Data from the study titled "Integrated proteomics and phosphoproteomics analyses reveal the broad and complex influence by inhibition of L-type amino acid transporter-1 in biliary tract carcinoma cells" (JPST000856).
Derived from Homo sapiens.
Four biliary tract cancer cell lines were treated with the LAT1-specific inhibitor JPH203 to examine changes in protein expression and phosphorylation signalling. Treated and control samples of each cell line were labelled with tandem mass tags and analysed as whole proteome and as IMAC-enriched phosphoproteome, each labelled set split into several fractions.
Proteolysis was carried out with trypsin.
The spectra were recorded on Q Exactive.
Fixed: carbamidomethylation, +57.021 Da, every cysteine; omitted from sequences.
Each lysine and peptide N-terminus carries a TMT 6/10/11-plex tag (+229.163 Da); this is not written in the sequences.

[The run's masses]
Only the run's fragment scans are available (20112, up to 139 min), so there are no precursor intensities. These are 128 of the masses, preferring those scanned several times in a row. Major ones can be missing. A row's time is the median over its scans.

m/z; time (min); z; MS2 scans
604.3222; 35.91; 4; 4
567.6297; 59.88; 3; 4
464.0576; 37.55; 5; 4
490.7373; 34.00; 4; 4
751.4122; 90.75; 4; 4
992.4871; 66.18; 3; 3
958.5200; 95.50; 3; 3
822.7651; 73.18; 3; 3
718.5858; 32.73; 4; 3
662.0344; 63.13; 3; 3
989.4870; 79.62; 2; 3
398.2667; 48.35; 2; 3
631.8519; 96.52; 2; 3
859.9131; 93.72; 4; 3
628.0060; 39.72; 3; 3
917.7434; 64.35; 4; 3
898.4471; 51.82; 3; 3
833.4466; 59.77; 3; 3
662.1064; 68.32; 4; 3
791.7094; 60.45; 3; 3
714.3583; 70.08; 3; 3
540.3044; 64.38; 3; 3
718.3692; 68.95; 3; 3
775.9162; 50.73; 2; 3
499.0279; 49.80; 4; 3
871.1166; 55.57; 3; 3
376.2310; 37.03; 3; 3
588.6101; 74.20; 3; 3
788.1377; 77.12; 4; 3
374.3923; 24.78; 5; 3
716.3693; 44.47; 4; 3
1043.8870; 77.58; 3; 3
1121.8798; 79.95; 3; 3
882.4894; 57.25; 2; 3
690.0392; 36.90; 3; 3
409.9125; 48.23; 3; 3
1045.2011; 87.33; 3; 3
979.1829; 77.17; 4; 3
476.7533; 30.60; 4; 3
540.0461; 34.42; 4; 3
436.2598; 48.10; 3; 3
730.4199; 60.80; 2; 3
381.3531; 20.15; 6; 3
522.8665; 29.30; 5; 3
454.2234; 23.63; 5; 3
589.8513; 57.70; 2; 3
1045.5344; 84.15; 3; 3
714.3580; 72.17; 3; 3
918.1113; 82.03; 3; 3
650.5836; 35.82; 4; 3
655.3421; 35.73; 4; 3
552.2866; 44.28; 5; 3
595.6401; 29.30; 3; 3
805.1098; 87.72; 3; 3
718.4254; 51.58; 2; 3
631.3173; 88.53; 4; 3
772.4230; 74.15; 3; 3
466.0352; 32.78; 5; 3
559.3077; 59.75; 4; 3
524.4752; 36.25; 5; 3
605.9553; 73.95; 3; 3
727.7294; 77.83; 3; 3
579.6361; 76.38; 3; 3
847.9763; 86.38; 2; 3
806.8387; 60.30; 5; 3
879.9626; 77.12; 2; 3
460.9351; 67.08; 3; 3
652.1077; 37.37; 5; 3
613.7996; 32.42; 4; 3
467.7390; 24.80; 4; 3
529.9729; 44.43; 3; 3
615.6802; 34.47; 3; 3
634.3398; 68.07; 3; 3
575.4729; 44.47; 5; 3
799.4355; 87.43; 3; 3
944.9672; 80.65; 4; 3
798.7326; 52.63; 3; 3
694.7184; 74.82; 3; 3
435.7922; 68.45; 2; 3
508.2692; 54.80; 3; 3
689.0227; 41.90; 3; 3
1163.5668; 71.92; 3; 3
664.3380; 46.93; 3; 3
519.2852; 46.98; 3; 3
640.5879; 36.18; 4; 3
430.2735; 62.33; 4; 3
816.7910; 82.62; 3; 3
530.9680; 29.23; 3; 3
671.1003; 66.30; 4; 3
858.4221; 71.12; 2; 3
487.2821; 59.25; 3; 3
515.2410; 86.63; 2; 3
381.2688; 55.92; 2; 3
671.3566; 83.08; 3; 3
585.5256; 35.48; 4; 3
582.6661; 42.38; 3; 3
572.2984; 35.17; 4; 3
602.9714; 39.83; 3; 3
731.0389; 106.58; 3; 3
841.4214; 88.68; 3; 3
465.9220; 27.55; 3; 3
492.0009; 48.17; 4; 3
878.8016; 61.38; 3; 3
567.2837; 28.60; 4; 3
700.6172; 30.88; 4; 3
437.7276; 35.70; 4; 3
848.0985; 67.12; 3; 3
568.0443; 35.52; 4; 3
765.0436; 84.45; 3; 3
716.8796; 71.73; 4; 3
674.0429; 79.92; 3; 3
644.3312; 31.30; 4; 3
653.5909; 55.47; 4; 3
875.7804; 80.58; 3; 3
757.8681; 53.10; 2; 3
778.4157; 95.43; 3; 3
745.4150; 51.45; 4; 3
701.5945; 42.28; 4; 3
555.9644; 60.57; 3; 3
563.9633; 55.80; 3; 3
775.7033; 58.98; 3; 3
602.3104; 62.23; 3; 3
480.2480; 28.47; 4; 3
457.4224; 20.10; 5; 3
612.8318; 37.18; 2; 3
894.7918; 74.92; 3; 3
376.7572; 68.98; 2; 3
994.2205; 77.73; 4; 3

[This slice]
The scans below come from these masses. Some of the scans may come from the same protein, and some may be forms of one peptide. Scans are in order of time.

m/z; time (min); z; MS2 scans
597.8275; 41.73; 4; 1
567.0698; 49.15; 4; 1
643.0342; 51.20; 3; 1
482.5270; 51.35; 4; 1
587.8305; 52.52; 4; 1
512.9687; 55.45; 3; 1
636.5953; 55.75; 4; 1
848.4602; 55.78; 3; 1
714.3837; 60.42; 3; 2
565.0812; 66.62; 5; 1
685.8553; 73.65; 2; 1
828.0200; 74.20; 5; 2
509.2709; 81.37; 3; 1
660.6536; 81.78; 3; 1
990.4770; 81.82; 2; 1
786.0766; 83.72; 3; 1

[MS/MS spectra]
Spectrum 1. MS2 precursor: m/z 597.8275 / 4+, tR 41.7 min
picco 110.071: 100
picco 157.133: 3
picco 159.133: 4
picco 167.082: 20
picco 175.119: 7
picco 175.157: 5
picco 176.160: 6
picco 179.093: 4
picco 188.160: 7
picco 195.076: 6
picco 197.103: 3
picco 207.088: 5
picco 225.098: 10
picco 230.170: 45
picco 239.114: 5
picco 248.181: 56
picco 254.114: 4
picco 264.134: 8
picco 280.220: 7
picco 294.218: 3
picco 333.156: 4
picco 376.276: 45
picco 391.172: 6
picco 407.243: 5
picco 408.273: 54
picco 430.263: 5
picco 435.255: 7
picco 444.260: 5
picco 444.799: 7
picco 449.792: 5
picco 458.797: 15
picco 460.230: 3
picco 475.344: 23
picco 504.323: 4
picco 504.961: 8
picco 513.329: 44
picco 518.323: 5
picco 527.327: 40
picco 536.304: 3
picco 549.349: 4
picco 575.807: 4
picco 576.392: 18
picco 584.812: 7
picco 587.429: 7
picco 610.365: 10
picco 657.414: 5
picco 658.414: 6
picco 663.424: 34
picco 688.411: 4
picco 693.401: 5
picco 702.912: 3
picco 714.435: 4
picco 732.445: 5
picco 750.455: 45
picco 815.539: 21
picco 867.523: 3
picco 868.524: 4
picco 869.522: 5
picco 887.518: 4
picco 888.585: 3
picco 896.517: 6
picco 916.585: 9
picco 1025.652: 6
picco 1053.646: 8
Fragment annotation: y1 +K (376.28) | y2 +V (475.34) | y3 +T (576.39) | y4 +S (663.42) | y5 +S (750.46) | y6 +H (887.52) | y6^2 (444.26) | y8^2 +PS (536.30) | b1 +K (587.43) | b1^2 (294.22) | b3 +ID (815.54) | b3^2 (408.27) | b4 +T (916.59) | b4^2 (458.80) | b5 +H (1053.65) | b5^2 (527.33) | y5-18 (732.45) | y6-18^2 (435.26) | b4-18^2 (449.79) | b5-18^2 (518.32) | b7-98^2 (610.37) | a5 (1025.65) | internal-SH-28 (197.10) | internal-SH-18 (207.09) | internal-SH (225.10) | internal-TH (239.11) | imm(H) (110.07) | intact tag (230.17)
Proposed peptide: KIDTHPS(ph)PSHSSTVK (prob. 98%)

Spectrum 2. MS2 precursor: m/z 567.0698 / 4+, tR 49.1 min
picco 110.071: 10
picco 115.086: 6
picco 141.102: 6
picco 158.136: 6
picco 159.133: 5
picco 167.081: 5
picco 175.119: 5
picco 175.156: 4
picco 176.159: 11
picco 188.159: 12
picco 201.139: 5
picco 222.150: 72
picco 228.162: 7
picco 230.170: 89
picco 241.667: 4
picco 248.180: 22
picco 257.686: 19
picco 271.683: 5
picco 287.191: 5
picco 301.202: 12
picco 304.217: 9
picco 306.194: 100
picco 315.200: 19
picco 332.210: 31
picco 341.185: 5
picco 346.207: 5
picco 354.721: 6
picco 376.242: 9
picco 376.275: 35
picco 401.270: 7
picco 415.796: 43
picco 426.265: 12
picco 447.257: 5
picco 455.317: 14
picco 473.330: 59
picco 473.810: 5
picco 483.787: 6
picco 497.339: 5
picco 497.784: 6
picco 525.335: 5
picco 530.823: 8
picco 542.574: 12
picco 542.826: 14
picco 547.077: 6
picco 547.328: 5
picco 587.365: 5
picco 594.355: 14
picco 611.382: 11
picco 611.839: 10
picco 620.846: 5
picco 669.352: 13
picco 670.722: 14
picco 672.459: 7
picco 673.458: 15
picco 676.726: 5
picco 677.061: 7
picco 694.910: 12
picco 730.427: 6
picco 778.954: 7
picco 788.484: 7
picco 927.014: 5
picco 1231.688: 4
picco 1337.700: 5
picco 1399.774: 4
Fragment annotation: y1 +K (376.28) | y2 +P (473.33) | y3^2 +K (415.80) | y5^2 +DD (530.82) | y6^2 +L (587.37) | y9^2 +GGT (694.91) | y10^2 +A (730.43) | y11^2 +P (778.95) | b1 +G (287.19) | b2^2 +R (222.15) | b3^2 +V (271.68) | y2-18 (455.32) | b2-17 (426.27) | b3-17 (525.34) | b4-98 (611.38) | b4-98^2 (306.19) | b5-98^2 (354.72) | b8-98^2 (447.26) | b9-98^2 (497.78) | b11-98^2 (611.84) | b12-98 (1337.70) | b12-98^2 (669.35) | p-98^4 (542.57) | intact tag (230.17) | p-98^4 iso1 (542.83)
Proposed peptide: GRVS(ph)PAGGTLDDKPK (prob. 99%)

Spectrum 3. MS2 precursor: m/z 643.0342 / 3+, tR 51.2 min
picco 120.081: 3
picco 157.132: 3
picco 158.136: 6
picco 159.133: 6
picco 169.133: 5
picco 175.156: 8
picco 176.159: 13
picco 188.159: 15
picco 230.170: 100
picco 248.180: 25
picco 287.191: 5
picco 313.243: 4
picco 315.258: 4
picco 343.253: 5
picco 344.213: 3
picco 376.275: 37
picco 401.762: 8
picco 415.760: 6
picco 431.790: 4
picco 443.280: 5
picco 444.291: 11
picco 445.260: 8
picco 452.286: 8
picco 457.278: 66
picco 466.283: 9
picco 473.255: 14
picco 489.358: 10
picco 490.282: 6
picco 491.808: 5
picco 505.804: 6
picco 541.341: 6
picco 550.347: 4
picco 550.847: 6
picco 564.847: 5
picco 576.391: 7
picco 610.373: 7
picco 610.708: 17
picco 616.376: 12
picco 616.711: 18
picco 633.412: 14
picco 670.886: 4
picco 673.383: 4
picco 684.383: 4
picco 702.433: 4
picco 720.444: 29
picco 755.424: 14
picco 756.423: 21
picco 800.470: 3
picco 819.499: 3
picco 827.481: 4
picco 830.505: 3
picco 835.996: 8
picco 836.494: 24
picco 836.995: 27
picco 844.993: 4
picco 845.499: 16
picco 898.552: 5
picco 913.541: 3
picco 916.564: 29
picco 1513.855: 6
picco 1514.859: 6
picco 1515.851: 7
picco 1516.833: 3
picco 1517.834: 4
Fragment annotation: y1 +K (376.28) | y2 +L (489.36) | y3 +S (576.39) | y4 +G (633.41) | y5 +S (720.44) | y7 +PV (916.56) | b1 +G (287.19) | b2 +G (344.21) | b3 +E (473.26) | b4 +K (830.51) | b4^2 (415.76) | y5-18 (702.43) | y7-18 (898.55) | b5-98 (913.54) | b5-98^2 (457.28) | b6-98^2 (505.80) | b10-98^2 (670.89) | a3 (445.26) | p-98^3 (610.37) | intact tag (230.17)
Proposed peptide: GGEKT(ph)PVSGSLK (prob. 99%)

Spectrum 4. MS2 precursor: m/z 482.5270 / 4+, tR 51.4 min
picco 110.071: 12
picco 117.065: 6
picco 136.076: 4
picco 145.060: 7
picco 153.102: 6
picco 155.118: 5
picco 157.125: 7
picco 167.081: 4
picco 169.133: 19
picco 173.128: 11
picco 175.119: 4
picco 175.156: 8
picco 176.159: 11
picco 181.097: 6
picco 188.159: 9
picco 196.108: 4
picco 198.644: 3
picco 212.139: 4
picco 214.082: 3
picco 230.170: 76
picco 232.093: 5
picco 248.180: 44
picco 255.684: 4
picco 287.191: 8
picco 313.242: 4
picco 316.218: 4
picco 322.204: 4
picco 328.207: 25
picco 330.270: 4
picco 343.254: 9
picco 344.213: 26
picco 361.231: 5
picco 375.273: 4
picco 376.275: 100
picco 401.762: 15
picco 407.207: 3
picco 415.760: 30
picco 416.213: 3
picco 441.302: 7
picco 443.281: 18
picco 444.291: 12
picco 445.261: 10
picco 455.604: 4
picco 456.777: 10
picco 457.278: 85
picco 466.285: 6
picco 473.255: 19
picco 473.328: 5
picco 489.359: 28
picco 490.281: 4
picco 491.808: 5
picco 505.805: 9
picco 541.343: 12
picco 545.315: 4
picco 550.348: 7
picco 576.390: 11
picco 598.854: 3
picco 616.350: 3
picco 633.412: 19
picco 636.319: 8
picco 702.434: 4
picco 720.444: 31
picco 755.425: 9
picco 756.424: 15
The same neutral mass as scan 3, at another charge and at about the same time. Recurring here: that scan's b2, b3, b4^2, y1, y2, y3, y4 and y5.
Fragment annotation: y1 +K (376.28) | y2 +L (489.36) | y3 +S (576.39) | y4 +G (633.41) | y5 +S (720.44) | b1 +G (287.19) | b2 +G (344.21) | b3 +E (473.26) | b4^2 +K (415.76) | y5-18 (702.43) | b5-98^2 (457.28) | b6-98^2 (505.81) | b8-98^2 (598.85) | a2 (316.22) | a3 (445.26) | internal-SG-28 (117.07) | internal-SG (145.06) | internal-SGS-18 (214.08) | internal-SGS (232.09) | intact tag (230.17)
Proposed peptide: GGEKT(ph)PVSGSLK (prob. 99%)

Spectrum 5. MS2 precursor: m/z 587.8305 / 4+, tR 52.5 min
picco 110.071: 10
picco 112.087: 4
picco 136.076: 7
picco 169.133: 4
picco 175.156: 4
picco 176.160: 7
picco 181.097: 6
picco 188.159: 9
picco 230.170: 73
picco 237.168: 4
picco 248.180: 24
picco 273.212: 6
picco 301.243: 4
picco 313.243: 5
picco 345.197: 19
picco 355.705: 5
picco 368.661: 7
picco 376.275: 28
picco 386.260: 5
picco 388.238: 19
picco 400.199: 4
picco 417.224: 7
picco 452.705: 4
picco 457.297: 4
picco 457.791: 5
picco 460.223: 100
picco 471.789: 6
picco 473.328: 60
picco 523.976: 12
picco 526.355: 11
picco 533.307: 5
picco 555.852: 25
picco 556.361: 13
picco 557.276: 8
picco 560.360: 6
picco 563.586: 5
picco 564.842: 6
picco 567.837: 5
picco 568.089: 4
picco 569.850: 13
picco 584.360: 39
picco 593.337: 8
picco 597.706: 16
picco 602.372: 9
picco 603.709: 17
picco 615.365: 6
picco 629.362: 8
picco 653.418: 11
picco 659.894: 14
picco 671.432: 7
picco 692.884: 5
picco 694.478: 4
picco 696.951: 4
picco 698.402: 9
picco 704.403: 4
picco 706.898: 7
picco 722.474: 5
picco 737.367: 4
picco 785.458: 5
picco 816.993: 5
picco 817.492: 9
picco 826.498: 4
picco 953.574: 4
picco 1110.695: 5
Fragment annotation: y1 +K (376.28) | y2 +P (473.33) | y2^2 (237.17) | b1 +D (345.20) | b2 +D (460.22) | b3 +P (557.28) | b10^3 (533.31) | y3-98 (556.36) | y4-98 (653.42) | y5-17^2 (417.22) | y13-98^2 (953.57) | b8-17^2 (692.88) | internal-PAK (526.36) | internal-PAKPV (722.47) | imm(R-17) (112.09) | imm(Y) (136.08) | intact tag (230.17)
Proposed peptide: DDPYRPAKPVPT(ph)PK (prob. 70%); DDPY(ph)RPAKPVPTPK (prob. 30%)
Positional isomers that this scan does not fully resolve.

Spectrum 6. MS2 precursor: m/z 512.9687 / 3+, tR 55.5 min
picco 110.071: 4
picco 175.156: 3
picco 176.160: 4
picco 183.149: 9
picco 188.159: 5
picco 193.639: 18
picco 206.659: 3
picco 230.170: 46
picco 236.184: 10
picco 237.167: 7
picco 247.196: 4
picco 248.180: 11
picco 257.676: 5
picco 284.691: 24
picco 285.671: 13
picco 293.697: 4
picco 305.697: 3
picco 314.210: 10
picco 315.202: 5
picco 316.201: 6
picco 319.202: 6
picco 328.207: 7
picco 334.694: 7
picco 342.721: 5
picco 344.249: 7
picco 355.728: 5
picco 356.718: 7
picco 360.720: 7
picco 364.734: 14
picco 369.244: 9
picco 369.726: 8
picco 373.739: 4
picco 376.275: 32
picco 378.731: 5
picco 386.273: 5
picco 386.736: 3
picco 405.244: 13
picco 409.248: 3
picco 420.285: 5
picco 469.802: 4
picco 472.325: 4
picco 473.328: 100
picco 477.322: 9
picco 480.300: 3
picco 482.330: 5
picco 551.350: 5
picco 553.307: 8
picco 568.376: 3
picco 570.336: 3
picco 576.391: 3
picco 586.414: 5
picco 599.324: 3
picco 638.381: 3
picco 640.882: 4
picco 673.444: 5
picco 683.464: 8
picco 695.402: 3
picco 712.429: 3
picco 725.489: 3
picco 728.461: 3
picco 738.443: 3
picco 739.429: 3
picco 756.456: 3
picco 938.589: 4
Fragment annotation: y1 +K (376.28) | y2 +P (473.33) | y2^2 (237.17) | y3 +L (586.41) | y4 +P (683.46) | b1 +R (386.27) | b1^2 (193.64) | b2-17 (482.33) | b3-98 (568.38) | b3-98^2 (284.69) | b4-98^2 (328.21) | b5-98 (756.46) | b5-98^2 (378.73) | intact tag (230.17)
Proposed peptide: RLS(ph)STPLPK (prob. 80%); RLSS(ph)TPLPK (prob. 15%)
Positional isomers that this scan does not fully resolve.

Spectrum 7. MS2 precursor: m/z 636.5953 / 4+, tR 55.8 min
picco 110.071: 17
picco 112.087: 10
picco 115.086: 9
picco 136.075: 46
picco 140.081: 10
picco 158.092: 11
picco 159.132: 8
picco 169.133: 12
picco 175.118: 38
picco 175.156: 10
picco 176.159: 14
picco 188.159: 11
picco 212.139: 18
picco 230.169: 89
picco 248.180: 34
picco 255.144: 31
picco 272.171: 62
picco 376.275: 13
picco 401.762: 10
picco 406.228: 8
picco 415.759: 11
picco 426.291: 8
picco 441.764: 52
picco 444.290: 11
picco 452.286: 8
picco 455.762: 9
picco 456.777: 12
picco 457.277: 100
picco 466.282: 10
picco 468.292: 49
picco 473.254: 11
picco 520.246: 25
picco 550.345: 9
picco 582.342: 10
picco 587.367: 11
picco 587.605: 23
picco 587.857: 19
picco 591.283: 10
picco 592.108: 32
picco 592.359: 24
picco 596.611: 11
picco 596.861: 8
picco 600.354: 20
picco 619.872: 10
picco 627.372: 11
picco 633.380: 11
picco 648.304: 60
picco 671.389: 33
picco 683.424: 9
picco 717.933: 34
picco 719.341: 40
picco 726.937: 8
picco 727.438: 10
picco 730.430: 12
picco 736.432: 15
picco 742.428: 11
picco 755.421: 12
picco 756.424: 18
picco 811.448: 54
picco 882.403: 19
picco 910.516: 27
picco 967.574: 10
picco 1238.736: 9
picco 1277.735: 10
Fragment annotation: y1 +R (175.12) | y2 +P (272.17) | y4 +PV (468.29) | b3 +GGE (473.25) | b4^2 +K (415.76) | y1-17 (158.09) | y2-17 (255.14) | y10-98 (1238.74) | y10-98^2 (619.87) | y12-98^2 (717.93) | b5-98^2 (457.28) | imm(R-17) (112.09) | intact tag (230.17)
Proposed peptide: GGEKT(ph)PVSGSLKS(ph)PVPR (prob. 75%); GGEKT(ph)PVSGS(ph)LKSPVPR (prob. 15%); GGEKT(ph)PVS(ph)GSLKSPVPR (prob. 10%)
Positional isomers that this scan does not fully resolve.

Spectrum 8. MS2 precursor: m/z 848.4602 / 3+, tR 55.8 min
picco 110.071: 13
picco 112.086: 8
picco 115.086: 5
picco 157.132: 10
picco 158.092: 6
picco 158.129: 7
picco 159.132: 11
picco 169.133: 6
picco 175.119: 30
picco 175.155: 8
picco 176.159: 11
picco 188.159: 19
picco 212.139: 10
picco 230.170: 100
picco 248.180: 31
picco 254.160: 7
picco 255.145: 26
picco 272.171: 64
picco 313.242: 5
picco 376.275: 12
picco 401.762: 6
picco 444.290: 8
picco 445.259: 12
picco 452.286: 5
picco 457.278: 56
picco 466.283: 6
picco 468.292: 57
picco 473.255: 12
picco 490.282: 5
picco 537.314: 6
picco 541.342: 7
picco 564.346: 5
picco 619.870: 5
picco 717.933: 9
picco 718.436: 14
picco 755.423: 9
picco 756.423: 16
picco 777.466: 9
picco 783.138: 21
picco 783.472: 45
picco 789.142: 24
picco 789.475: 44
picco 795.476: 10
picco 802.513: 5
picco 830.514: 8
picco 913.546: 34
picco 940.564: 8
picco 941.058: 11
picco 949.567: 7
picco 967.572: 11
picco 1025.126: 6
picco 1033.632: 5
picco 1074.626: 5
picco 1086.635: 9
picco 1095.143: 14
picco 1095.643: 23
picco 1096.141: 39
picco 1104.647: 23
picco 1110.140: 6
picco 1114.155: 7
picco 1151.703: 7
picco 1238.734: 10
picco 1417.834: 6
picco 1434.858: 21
Fragment annotation: y1 +R (175.12) | y2 +P (272.17) | y4 +PV (468.29) | b3 +GGE (473.26) | b4 +K (830.51) | y1-17 (158.09) | y2-18 (254.16) | y2-17 (255.15) | y5-98 (537.31) | y9-98 (1151.70) | y10-98 (1238.73) | y10-98^2 (619.87) | y12-98 (1434.86) | y12-98^2 (717.93) | b5-98 (913.55) | b5-98^2 (457.28) | a3 (445.26) | a4 (802.51) | imm(R-17) (112.09) | intact tag (230.17) | y12-98^2 iso1 (718.44)
Proposed peptide: GGEKT(ph)PVSGSLKS(ph)PVPR (prob. 95%)

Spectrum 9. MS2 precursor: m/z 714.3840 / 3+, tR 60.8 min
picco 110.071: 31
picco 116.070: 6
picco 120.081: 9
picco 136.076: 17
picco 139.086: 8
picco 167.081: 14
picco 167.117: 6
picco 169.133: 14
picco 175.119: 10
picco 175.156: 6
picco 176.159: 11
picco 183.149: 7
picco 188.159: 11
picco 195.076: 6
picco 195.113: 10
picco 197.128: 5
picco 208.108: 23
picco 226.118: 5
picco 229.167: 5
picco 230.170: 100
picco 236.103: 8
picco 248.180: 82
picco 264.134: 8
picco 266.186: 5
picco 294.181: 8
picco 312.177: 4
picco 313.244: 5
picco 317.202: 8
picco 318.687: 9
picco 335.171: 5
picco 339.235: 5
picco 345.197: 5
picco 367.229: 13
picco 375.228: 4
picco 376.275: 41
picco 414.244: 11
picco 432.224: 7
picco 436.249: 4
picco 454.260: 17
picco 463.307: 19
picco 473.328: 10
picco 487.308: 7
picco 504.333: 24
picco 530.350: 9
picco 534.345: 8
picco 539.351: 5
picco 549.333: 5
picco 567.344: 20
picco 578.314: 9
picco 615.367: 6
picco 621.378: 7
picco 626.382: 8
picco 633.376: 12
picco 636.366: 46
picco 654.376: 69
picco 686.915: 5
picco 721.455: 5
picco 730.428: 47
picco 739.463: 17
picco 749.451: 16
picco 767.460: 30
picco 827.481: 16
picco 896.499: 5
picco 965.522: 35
Fragment annotation: y1 +K (376.28) | y2 +Q (504.33) | y3 +E (633.38) | y4 +P (730.43) | y5 +P (827.48) | y5^2 (414.24) | b1 +H (367.23) | b2 +S (454.26) | b3 +L (567.34) | b4 +S (654.38) | b5 +I (767.46) | y2-17 (487.31) | y3-18 (615.37) | y6-98 (896.50) | b2-18 (436.25) | b3-18 (549.33) | b4-18 (636.37) | b4-18^2 (318.69) | b5-18 (749.45) | b5-18^2 (375.23) | a1 (339.24) | a3 (539.35) | a4 (626.38) | a5 (739.46) | internal-PP-28 (167.12) | internal-PV-28 (169.13) | internal-PP (195.11) | internal-PV (197.13) | internal-PPV (294.18) | imm(H) (110.07) | intact tag (230.17)
Proposed peptide: HSLSIPPVSS(ph)PPEQK (prob. 85%); HSLSIPPVS(ph)SPPEQK (prob. 15%)
Positional isomers that this scan does not fully resolve.

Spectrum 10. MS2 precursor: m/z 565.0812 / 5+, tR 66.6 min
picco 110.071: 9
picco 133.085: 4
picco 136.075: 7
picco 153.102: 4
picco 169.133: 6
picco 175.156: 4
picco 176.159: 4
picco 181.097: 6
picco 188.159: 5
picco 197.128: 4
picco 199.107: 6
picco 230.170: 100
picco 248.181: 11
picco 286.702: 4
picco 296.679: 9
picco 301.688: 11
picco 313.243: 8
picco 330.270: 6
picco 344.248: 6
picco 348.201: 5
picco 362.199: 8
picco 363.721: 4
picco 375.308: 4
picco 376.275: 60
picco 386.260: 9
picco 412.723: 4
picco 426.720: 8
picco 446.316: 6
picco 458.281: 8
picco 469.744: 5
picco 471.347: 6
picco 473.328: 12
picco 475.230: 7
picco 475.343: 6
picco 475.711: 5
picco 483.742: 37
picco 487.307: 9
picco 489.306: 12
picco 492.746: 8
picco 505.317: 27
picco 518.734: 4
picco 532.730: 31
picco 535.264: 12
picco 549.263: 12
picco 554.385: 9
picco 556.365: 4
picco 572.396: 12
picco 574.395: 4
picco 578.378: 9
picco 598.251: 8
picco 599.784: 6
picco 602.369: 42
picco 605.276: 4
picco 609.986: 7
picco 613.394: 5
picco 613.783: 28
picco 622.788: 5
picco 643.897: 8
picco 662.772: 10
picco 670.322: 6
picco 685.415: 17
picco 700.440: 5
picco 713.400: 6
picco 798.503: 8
Fragment annotation: y1 +K (376.28) | y2 +E (505.32) | y3 +P (602.37) | y3^2 (301.69) | b5^2 (475.71) | b6^2 +N (532.73) | b7^2 +M (598.25) | b8^2 +E (662.77) | y2-18 (487.31) | y6-98^2 (578.38) | y7-98^2 (643.90) | y8-98^2 (700.44) | b3-98^2 (296.68) | b4-98^2 (362.20) | b5-98^2 (426.72) | b6-98^2 (483.74) | b7-98^2 (549.26) | b8-98^2 (613.78) | b9-98^2 (670.32) | internal-KL (471.35) | internal-MK (489.31) | imm(H) (110.07) | intact tag (230.17)
Proposed peptide: RHS(ph)MENMELMKLT(ph)PEK (prob. 99%)

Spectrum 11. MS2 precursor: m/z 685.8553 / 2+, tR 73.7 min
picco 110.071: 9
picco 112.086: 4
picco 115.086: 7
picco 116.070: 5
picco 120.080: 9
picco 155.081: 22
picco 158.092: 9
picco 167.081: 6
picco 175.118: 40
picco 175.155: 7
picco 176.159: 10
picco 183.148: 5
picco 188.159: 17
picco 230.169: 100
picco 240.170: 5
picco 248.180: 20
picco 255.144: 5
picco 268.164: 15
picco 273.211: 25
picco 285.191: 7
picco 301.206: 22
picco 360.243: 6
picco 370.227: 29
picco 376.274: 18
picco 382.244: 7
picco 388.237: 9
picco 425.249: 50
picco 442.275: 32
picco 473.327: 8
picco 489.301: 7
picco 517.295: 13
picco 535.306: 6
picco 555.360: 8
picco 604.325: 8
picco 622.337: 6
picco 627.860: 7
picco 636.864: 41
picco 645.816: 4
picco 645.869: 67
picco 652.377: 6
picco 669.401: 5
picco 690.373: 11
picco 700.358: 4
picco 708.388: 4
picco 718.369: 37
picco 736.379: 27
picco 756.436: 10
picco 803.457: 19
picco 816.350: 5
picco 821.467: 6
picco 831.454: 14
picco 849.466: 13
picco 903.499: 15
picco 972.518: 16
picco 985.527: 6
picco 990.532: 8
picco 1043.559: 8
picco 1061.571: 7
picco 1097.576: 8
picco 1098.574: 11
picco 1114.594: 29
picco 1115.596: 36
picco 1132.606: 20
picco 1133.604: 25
Fragment annotation: y1 +R (175.12) | y4 +PGL (442.28) | y5 +L (555.36) | y6 +N (669.40) | y7 +S (756.44) | y8 +F (903.50) | b1 +A (301.21) | b5 (816.35) | y1-17 (158.09) | y4-17 (425.25) | y6-17 (652.38) | y9-98 (972.52) | b2-98 (370.23) | b3-98 (517.30) | b4-98 (604.33) | b5-98 (718.37) | b6-98 (831.45) | b8-98 (985.53) | a1 (273.21) | p-98^2 (636.86) | internal-LPG (268.16) | imm(R-17) (112.09) | imm(F) (120.08) | intact tag (230.17)
Proposed peptide: AS(ph)FSNLPGLR (prob. 95%); ASFS(ph)NLPGLR (prob. 5%)
Positional isomers that this scan does not fully resolve.

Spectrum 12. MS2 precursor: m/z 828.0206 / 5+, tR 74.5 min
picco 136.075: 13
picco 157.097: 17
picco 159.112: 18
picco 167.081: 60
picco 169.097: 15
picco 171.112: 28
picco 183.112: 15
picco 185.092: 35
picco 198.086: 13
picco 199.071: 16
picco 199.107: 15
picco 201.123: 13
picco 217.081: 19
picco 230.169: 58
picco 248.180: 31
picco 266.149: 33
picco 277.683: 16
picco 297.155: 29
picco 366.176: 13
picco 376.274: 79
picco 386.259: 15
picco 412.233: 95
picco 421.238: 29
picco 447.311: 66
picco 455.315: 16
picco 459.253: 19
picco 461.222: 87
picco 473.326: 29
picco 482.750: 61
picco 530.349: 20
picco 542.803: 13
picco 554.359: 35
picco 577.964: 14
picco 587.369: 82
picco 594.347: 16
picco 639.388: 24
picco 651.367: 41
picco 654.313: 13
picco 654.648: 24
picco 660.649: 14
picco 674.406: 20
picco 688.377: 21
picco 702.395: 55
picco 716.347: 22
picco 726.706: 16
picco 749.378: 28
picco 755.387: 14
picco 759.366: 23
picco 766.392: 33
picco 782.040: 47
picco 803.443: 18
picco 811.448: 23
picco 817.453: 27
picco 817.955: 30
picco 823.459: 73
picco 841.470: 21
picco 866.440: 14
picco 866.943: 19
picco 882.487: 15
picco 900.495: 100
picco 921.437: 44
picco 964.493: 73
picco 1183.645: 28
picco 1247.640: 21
Fragment annotation: none
Proposed peptide: no confident match

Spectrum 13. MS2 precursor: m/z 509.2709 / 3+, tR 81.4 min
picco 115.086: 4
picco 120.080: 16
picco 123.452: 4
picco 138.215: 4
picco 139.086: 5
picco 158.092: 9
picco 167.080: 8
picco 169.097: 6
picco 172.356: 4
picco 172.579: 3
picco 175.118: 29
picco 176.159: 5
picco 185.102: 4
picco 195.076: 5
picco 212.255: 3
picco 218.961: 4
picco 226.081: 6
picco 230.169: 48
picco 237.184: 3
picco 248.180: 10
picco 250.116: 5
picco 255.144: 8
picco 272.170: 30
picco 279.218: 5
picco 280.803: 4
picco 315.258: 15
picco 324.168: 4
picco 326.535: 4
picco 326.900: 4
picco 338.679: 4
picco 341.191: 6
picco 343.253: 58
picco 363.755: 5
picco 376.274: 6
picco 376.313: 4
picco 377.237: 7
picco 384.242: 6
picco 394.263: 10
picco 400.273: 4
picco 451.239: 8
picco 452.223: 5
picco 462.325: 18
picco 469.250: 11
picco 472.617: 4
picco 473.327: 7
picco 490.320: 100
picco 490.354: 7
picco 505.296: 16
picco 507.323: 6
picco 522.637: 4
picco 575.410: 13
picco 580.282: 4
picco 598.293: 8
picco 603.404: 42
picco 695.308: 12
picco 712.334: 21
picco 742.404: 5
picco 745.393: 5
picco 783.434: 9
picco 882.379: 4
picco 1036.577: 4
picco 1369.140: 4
Fragment annotation: y1 +R (175.12) | y2 +P (272.17) | b1 +L (343.25) | b2 +F (490.32) | b3 +L (603.40) | y1-17 (158.09) | y2-17 (255.14) | y3-98 (341.19) | y4-98 (469.25) | y5-98 (598.29) | y6-98 (712.33) | a1 (315.26) | a2 (462.33) | a3 (575.41) | imm(F) (120.08) | intact tag (230.17)
Proposed peptide: LFLINEQS(ph)PR (prob. 99%)

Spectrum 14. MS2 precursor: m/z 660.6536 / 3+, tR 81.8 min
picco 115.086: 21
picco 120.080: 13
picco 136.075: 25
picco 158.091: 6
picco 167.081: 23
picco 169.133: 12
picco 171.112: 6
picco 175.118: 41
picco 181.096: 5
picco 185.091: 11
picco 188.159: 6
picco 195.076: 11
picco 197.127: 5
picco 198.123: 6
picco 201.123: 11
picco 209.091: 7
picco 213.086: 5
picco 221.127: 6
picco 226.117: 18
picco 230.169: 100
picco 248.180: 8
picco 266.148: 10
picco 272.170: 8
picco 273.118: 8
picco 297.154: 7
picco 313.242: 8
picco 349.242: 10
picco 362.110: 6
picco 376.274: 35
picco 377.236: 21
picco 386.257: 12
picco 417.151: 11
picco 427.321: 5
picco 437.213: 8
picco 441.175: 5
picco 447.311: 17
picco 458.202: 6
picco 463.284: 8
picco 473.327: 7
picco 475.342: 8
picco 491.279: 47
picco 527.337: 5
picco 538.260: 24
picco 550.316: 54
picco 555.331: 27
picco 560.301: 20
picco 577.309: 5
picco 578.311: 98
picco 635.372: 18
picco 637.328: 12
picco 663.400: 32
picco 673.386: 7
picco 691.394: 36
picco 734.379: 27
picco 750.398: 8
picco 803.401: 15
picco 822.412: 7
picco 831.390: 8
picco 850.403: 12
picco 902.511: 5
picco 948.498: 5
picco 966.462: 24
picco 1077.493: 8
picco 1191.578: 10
Fragment annotation: y1 +R (175.12) | y3 +FD (437.21) | y4 +T (538.26) | y5 +V (637.33) | y6 +P (734.38) | b1 +F (377.24) | b2 +N (491.28) | b3 +S (578.31) | b4 +L (691.39) | y1-17 (158.09) | y2-17 (273.12) | y7-98 (803.40) | y8-98 (966.46) | y10-98 (1191.58) | b3-18 (560.30) | b4-18 (673.39) | a1 (349.24) | a2 (463.28) | a3 (550.32) | a4 (663.40) | internal-PV-28 (169.13) | internal-PV (197.13) | internal-PQ-28 (198.12) | internal-SL (201.12) | internal-PQ (226.12) | imm(F) (120.08) | imm(Y) (136.08) | intact tag (230.17)
Proposed peptide: FNSLPQYS(ph)PVTFDR (prob. 99%)

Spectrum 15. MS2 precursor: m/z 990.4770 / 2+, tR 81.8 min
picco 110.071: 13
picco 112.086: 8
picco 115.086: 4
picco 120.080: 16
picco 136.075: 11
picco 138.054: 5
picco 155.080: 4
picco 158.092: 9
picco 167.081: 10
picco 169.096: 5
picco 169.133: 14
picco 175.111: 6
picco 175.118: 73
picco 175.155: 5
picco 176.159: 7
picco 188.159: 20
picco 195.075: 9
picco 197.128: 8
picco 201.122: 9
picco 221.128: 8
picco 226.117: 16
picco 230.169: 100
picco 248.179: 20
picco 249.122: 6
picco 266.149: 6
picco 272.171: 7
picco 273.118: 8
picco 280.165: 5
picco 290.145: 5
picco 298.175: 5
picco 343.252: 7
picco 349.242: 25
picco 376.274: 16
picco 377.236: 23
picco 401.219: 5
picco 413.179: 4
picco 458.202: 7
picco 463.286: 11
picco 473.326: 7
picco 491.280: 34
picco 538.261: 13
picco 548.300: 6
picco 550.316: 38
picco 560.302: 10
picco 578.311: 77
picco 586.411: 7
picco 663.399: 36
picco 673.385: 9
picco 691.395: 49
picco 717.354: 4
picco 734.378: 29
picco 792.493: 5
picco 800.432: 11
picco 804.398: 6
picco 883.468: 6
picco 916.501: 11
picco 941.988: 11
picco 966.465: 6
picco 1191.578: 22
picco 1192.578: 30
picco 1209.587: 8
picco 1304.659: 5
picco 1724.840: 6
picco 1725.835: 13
Same neutral mass as scan 14, in a different charge state and at about the same time. Shared peaks include scan 14's b1, b2, b3, b4, y1, y4 and y6.
Fragment annotation: y1 +R (175.12) | y2 +D (290.15) | y4 +TF (538.26) | y6 +PV (734.38) | b1 +F (377.24) | b2 +N (491.28) | b3 +S (578.31) | b4 +L (691.40) | b6 +PQ (916.50) | y1-17 (158.09) | y2-17 (273.12) | y6-17 (717.35) | y8-98 (966.47) | y10-98 (1191.58) | y11-98 (1304.66) | b3-18 (560.30) | b4-18 (673.39) | a1 (349.24) | a2 (463.29) | a3 (550.32) | a4 (663.40) | internal-PV-28 (169.13) | internal-PV (197.13) | internal-SL (201.12) | internal-TF-28 (221.13) | internal-PQ (226.12) | internal-TF (249.12) | internal-SLP-18 (280.17) | internal-SLP (298.18) | imm(R-17) (112.09) | imm(F) (120.08) | imm(Y) (136.08) | intact tag (230.17) | y10-98 iso1 (1192.58)
Proposed peptide: FNSLPQYS(ph)PVTFDR (prob. 99%)

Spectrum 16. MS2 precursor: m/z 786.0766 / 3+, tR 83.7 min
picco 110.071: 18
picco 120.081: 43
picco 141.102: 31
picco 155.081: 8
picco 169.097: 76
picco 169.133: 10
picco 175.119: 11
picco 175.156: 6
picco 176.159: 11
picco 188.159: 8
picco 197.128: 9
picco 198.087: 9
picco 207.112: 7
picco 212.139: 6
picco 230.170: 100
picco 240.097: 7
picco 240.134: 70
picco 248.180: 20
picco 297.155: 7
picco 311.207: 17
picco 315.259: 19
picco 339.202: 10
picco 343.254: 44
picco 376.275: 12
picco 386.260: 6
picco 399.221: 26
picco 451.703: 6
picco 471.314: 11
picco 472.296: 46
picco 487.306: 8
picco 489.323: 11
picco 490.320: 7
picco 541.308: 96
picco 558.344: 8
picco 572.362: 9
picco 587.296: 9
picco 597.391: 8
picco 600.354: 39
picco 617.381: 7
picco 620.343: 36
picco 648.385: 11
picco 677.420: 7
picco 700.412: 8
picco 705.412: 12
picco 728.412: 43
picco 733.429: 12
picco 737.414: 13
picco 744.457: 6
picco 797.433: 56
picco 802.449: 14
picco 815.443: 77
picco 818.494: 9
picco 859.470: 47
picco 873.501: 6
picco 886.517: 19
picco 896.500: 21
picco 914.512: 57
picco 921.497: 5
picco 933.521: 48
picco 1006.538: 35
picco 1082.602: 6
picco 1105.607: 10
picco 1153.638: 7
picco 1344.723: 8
Fragment annotation: y3 +KED (620.34) | y4 +L (733.43) | b1 +L (343.25) | b2 +E (472.30) | b3 +Q (600.35) | b4 +Q (728.41) | b5 +S (815.44) | b6 +V (914.51) | b8 +PA (1082.60) | b9 +A (1153.64) | y5-98 (802.45) | y6-98 (859.47) | y7-98 (1006.54) | y8-98 (1105.61) | y11-98 (1344.72) | b5-18 (797.43) | b6-18 (896.50) | a1 (315.26) | a3 (572.36) | a4 (700.41) | a6 (886.52) | internal-PA-28 (141.10) | internal-PA (169.10) | internal-VP-28 (169.13) | internal-VP (197.13) | internal-PAA (240.13) | internal-VPAA (339.20) | internal-KE (487.31) | imm(F) (120.08) | intact tag (230.17)
Proposed peptide: LEQQSVPAAVFGS(ph)LKED (prob. 99%)

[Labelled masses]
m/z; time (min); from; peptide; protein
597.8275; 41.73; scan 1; KIDTHPS(ph)PSHSSTVK; THOC2
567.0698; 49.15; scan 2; GRVS(ph)PAGGTLDDKPK; BBX
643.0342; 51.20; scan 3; GGEKT(ph)PVSGSLK; THOC2
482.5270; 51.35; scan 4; GGEKT(ph)PVSGSLK; THOC2
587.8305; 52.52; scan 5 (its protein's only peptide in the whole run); DDPYRPAKPVPT(ph)PK (site uncertain); RIOK3 (rests on one peptide)
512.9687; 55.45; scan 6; RLS(ph)STPLPK (site uncertain); OFD1
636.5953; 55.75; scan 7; GGEKT(ph)PVSGSLKS(ph)PVPR (site uncertain); THOC2
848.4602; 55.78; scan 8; GGEKT(ph)PVSGSLKS(ph)PVPR; THOC2
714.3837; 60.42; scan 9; HSLSIPPVSS(ph)PPEQK (site uncertain); OFD1
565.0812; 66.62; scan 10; RHS(ph)MENMELMKLT(ph)PEK; GPSM2
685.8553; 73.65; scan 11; AS(ph)FSNLPGLR (site uncertain); GPSM2
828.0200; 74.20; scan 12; unknown; -
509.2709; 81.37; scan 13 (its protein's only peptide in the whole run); LFLINEQS(ph)PR; NEPRO (rests on one peptide)
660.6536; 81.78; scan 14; FNSLPQYS(ph)PVTFDR; BBX
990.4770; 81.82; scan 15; FNSLPQYS(ph)PVTFDR; BBX
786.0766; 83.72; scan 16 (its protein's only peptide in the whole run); LEQQSVPAAVFGS(ph)LKED; XAB2 (rests on one peptide)

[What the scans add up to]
- Scans 1, 3, 4, 7 and 8: 3 peptides of THO complex subunit 2 (THOC2, Q8NI27). These scans cover residues 1381-1397 and 1411-1425 of its 1593 residues.
- Scans 2, 14 and 15: 2 peptides of HMG box transcription factor BBX (BBX, Q8WY36). These scans cover residues 697-710 and 841-855 of its 941 residues.
- Scans 6 and 9: 2 peptides of Centriole and centriolar satellite protein OFD1 (OFD1, O75665). These scans cover residues 733-741 and 780-794 of its 1012 residues.
- Scans 10 and 11: 2 peptides of G-protein-signaling modulator 2 (GPSM2, P81274). These scans cover residues 406-421 and 564-573 of its 684 residues.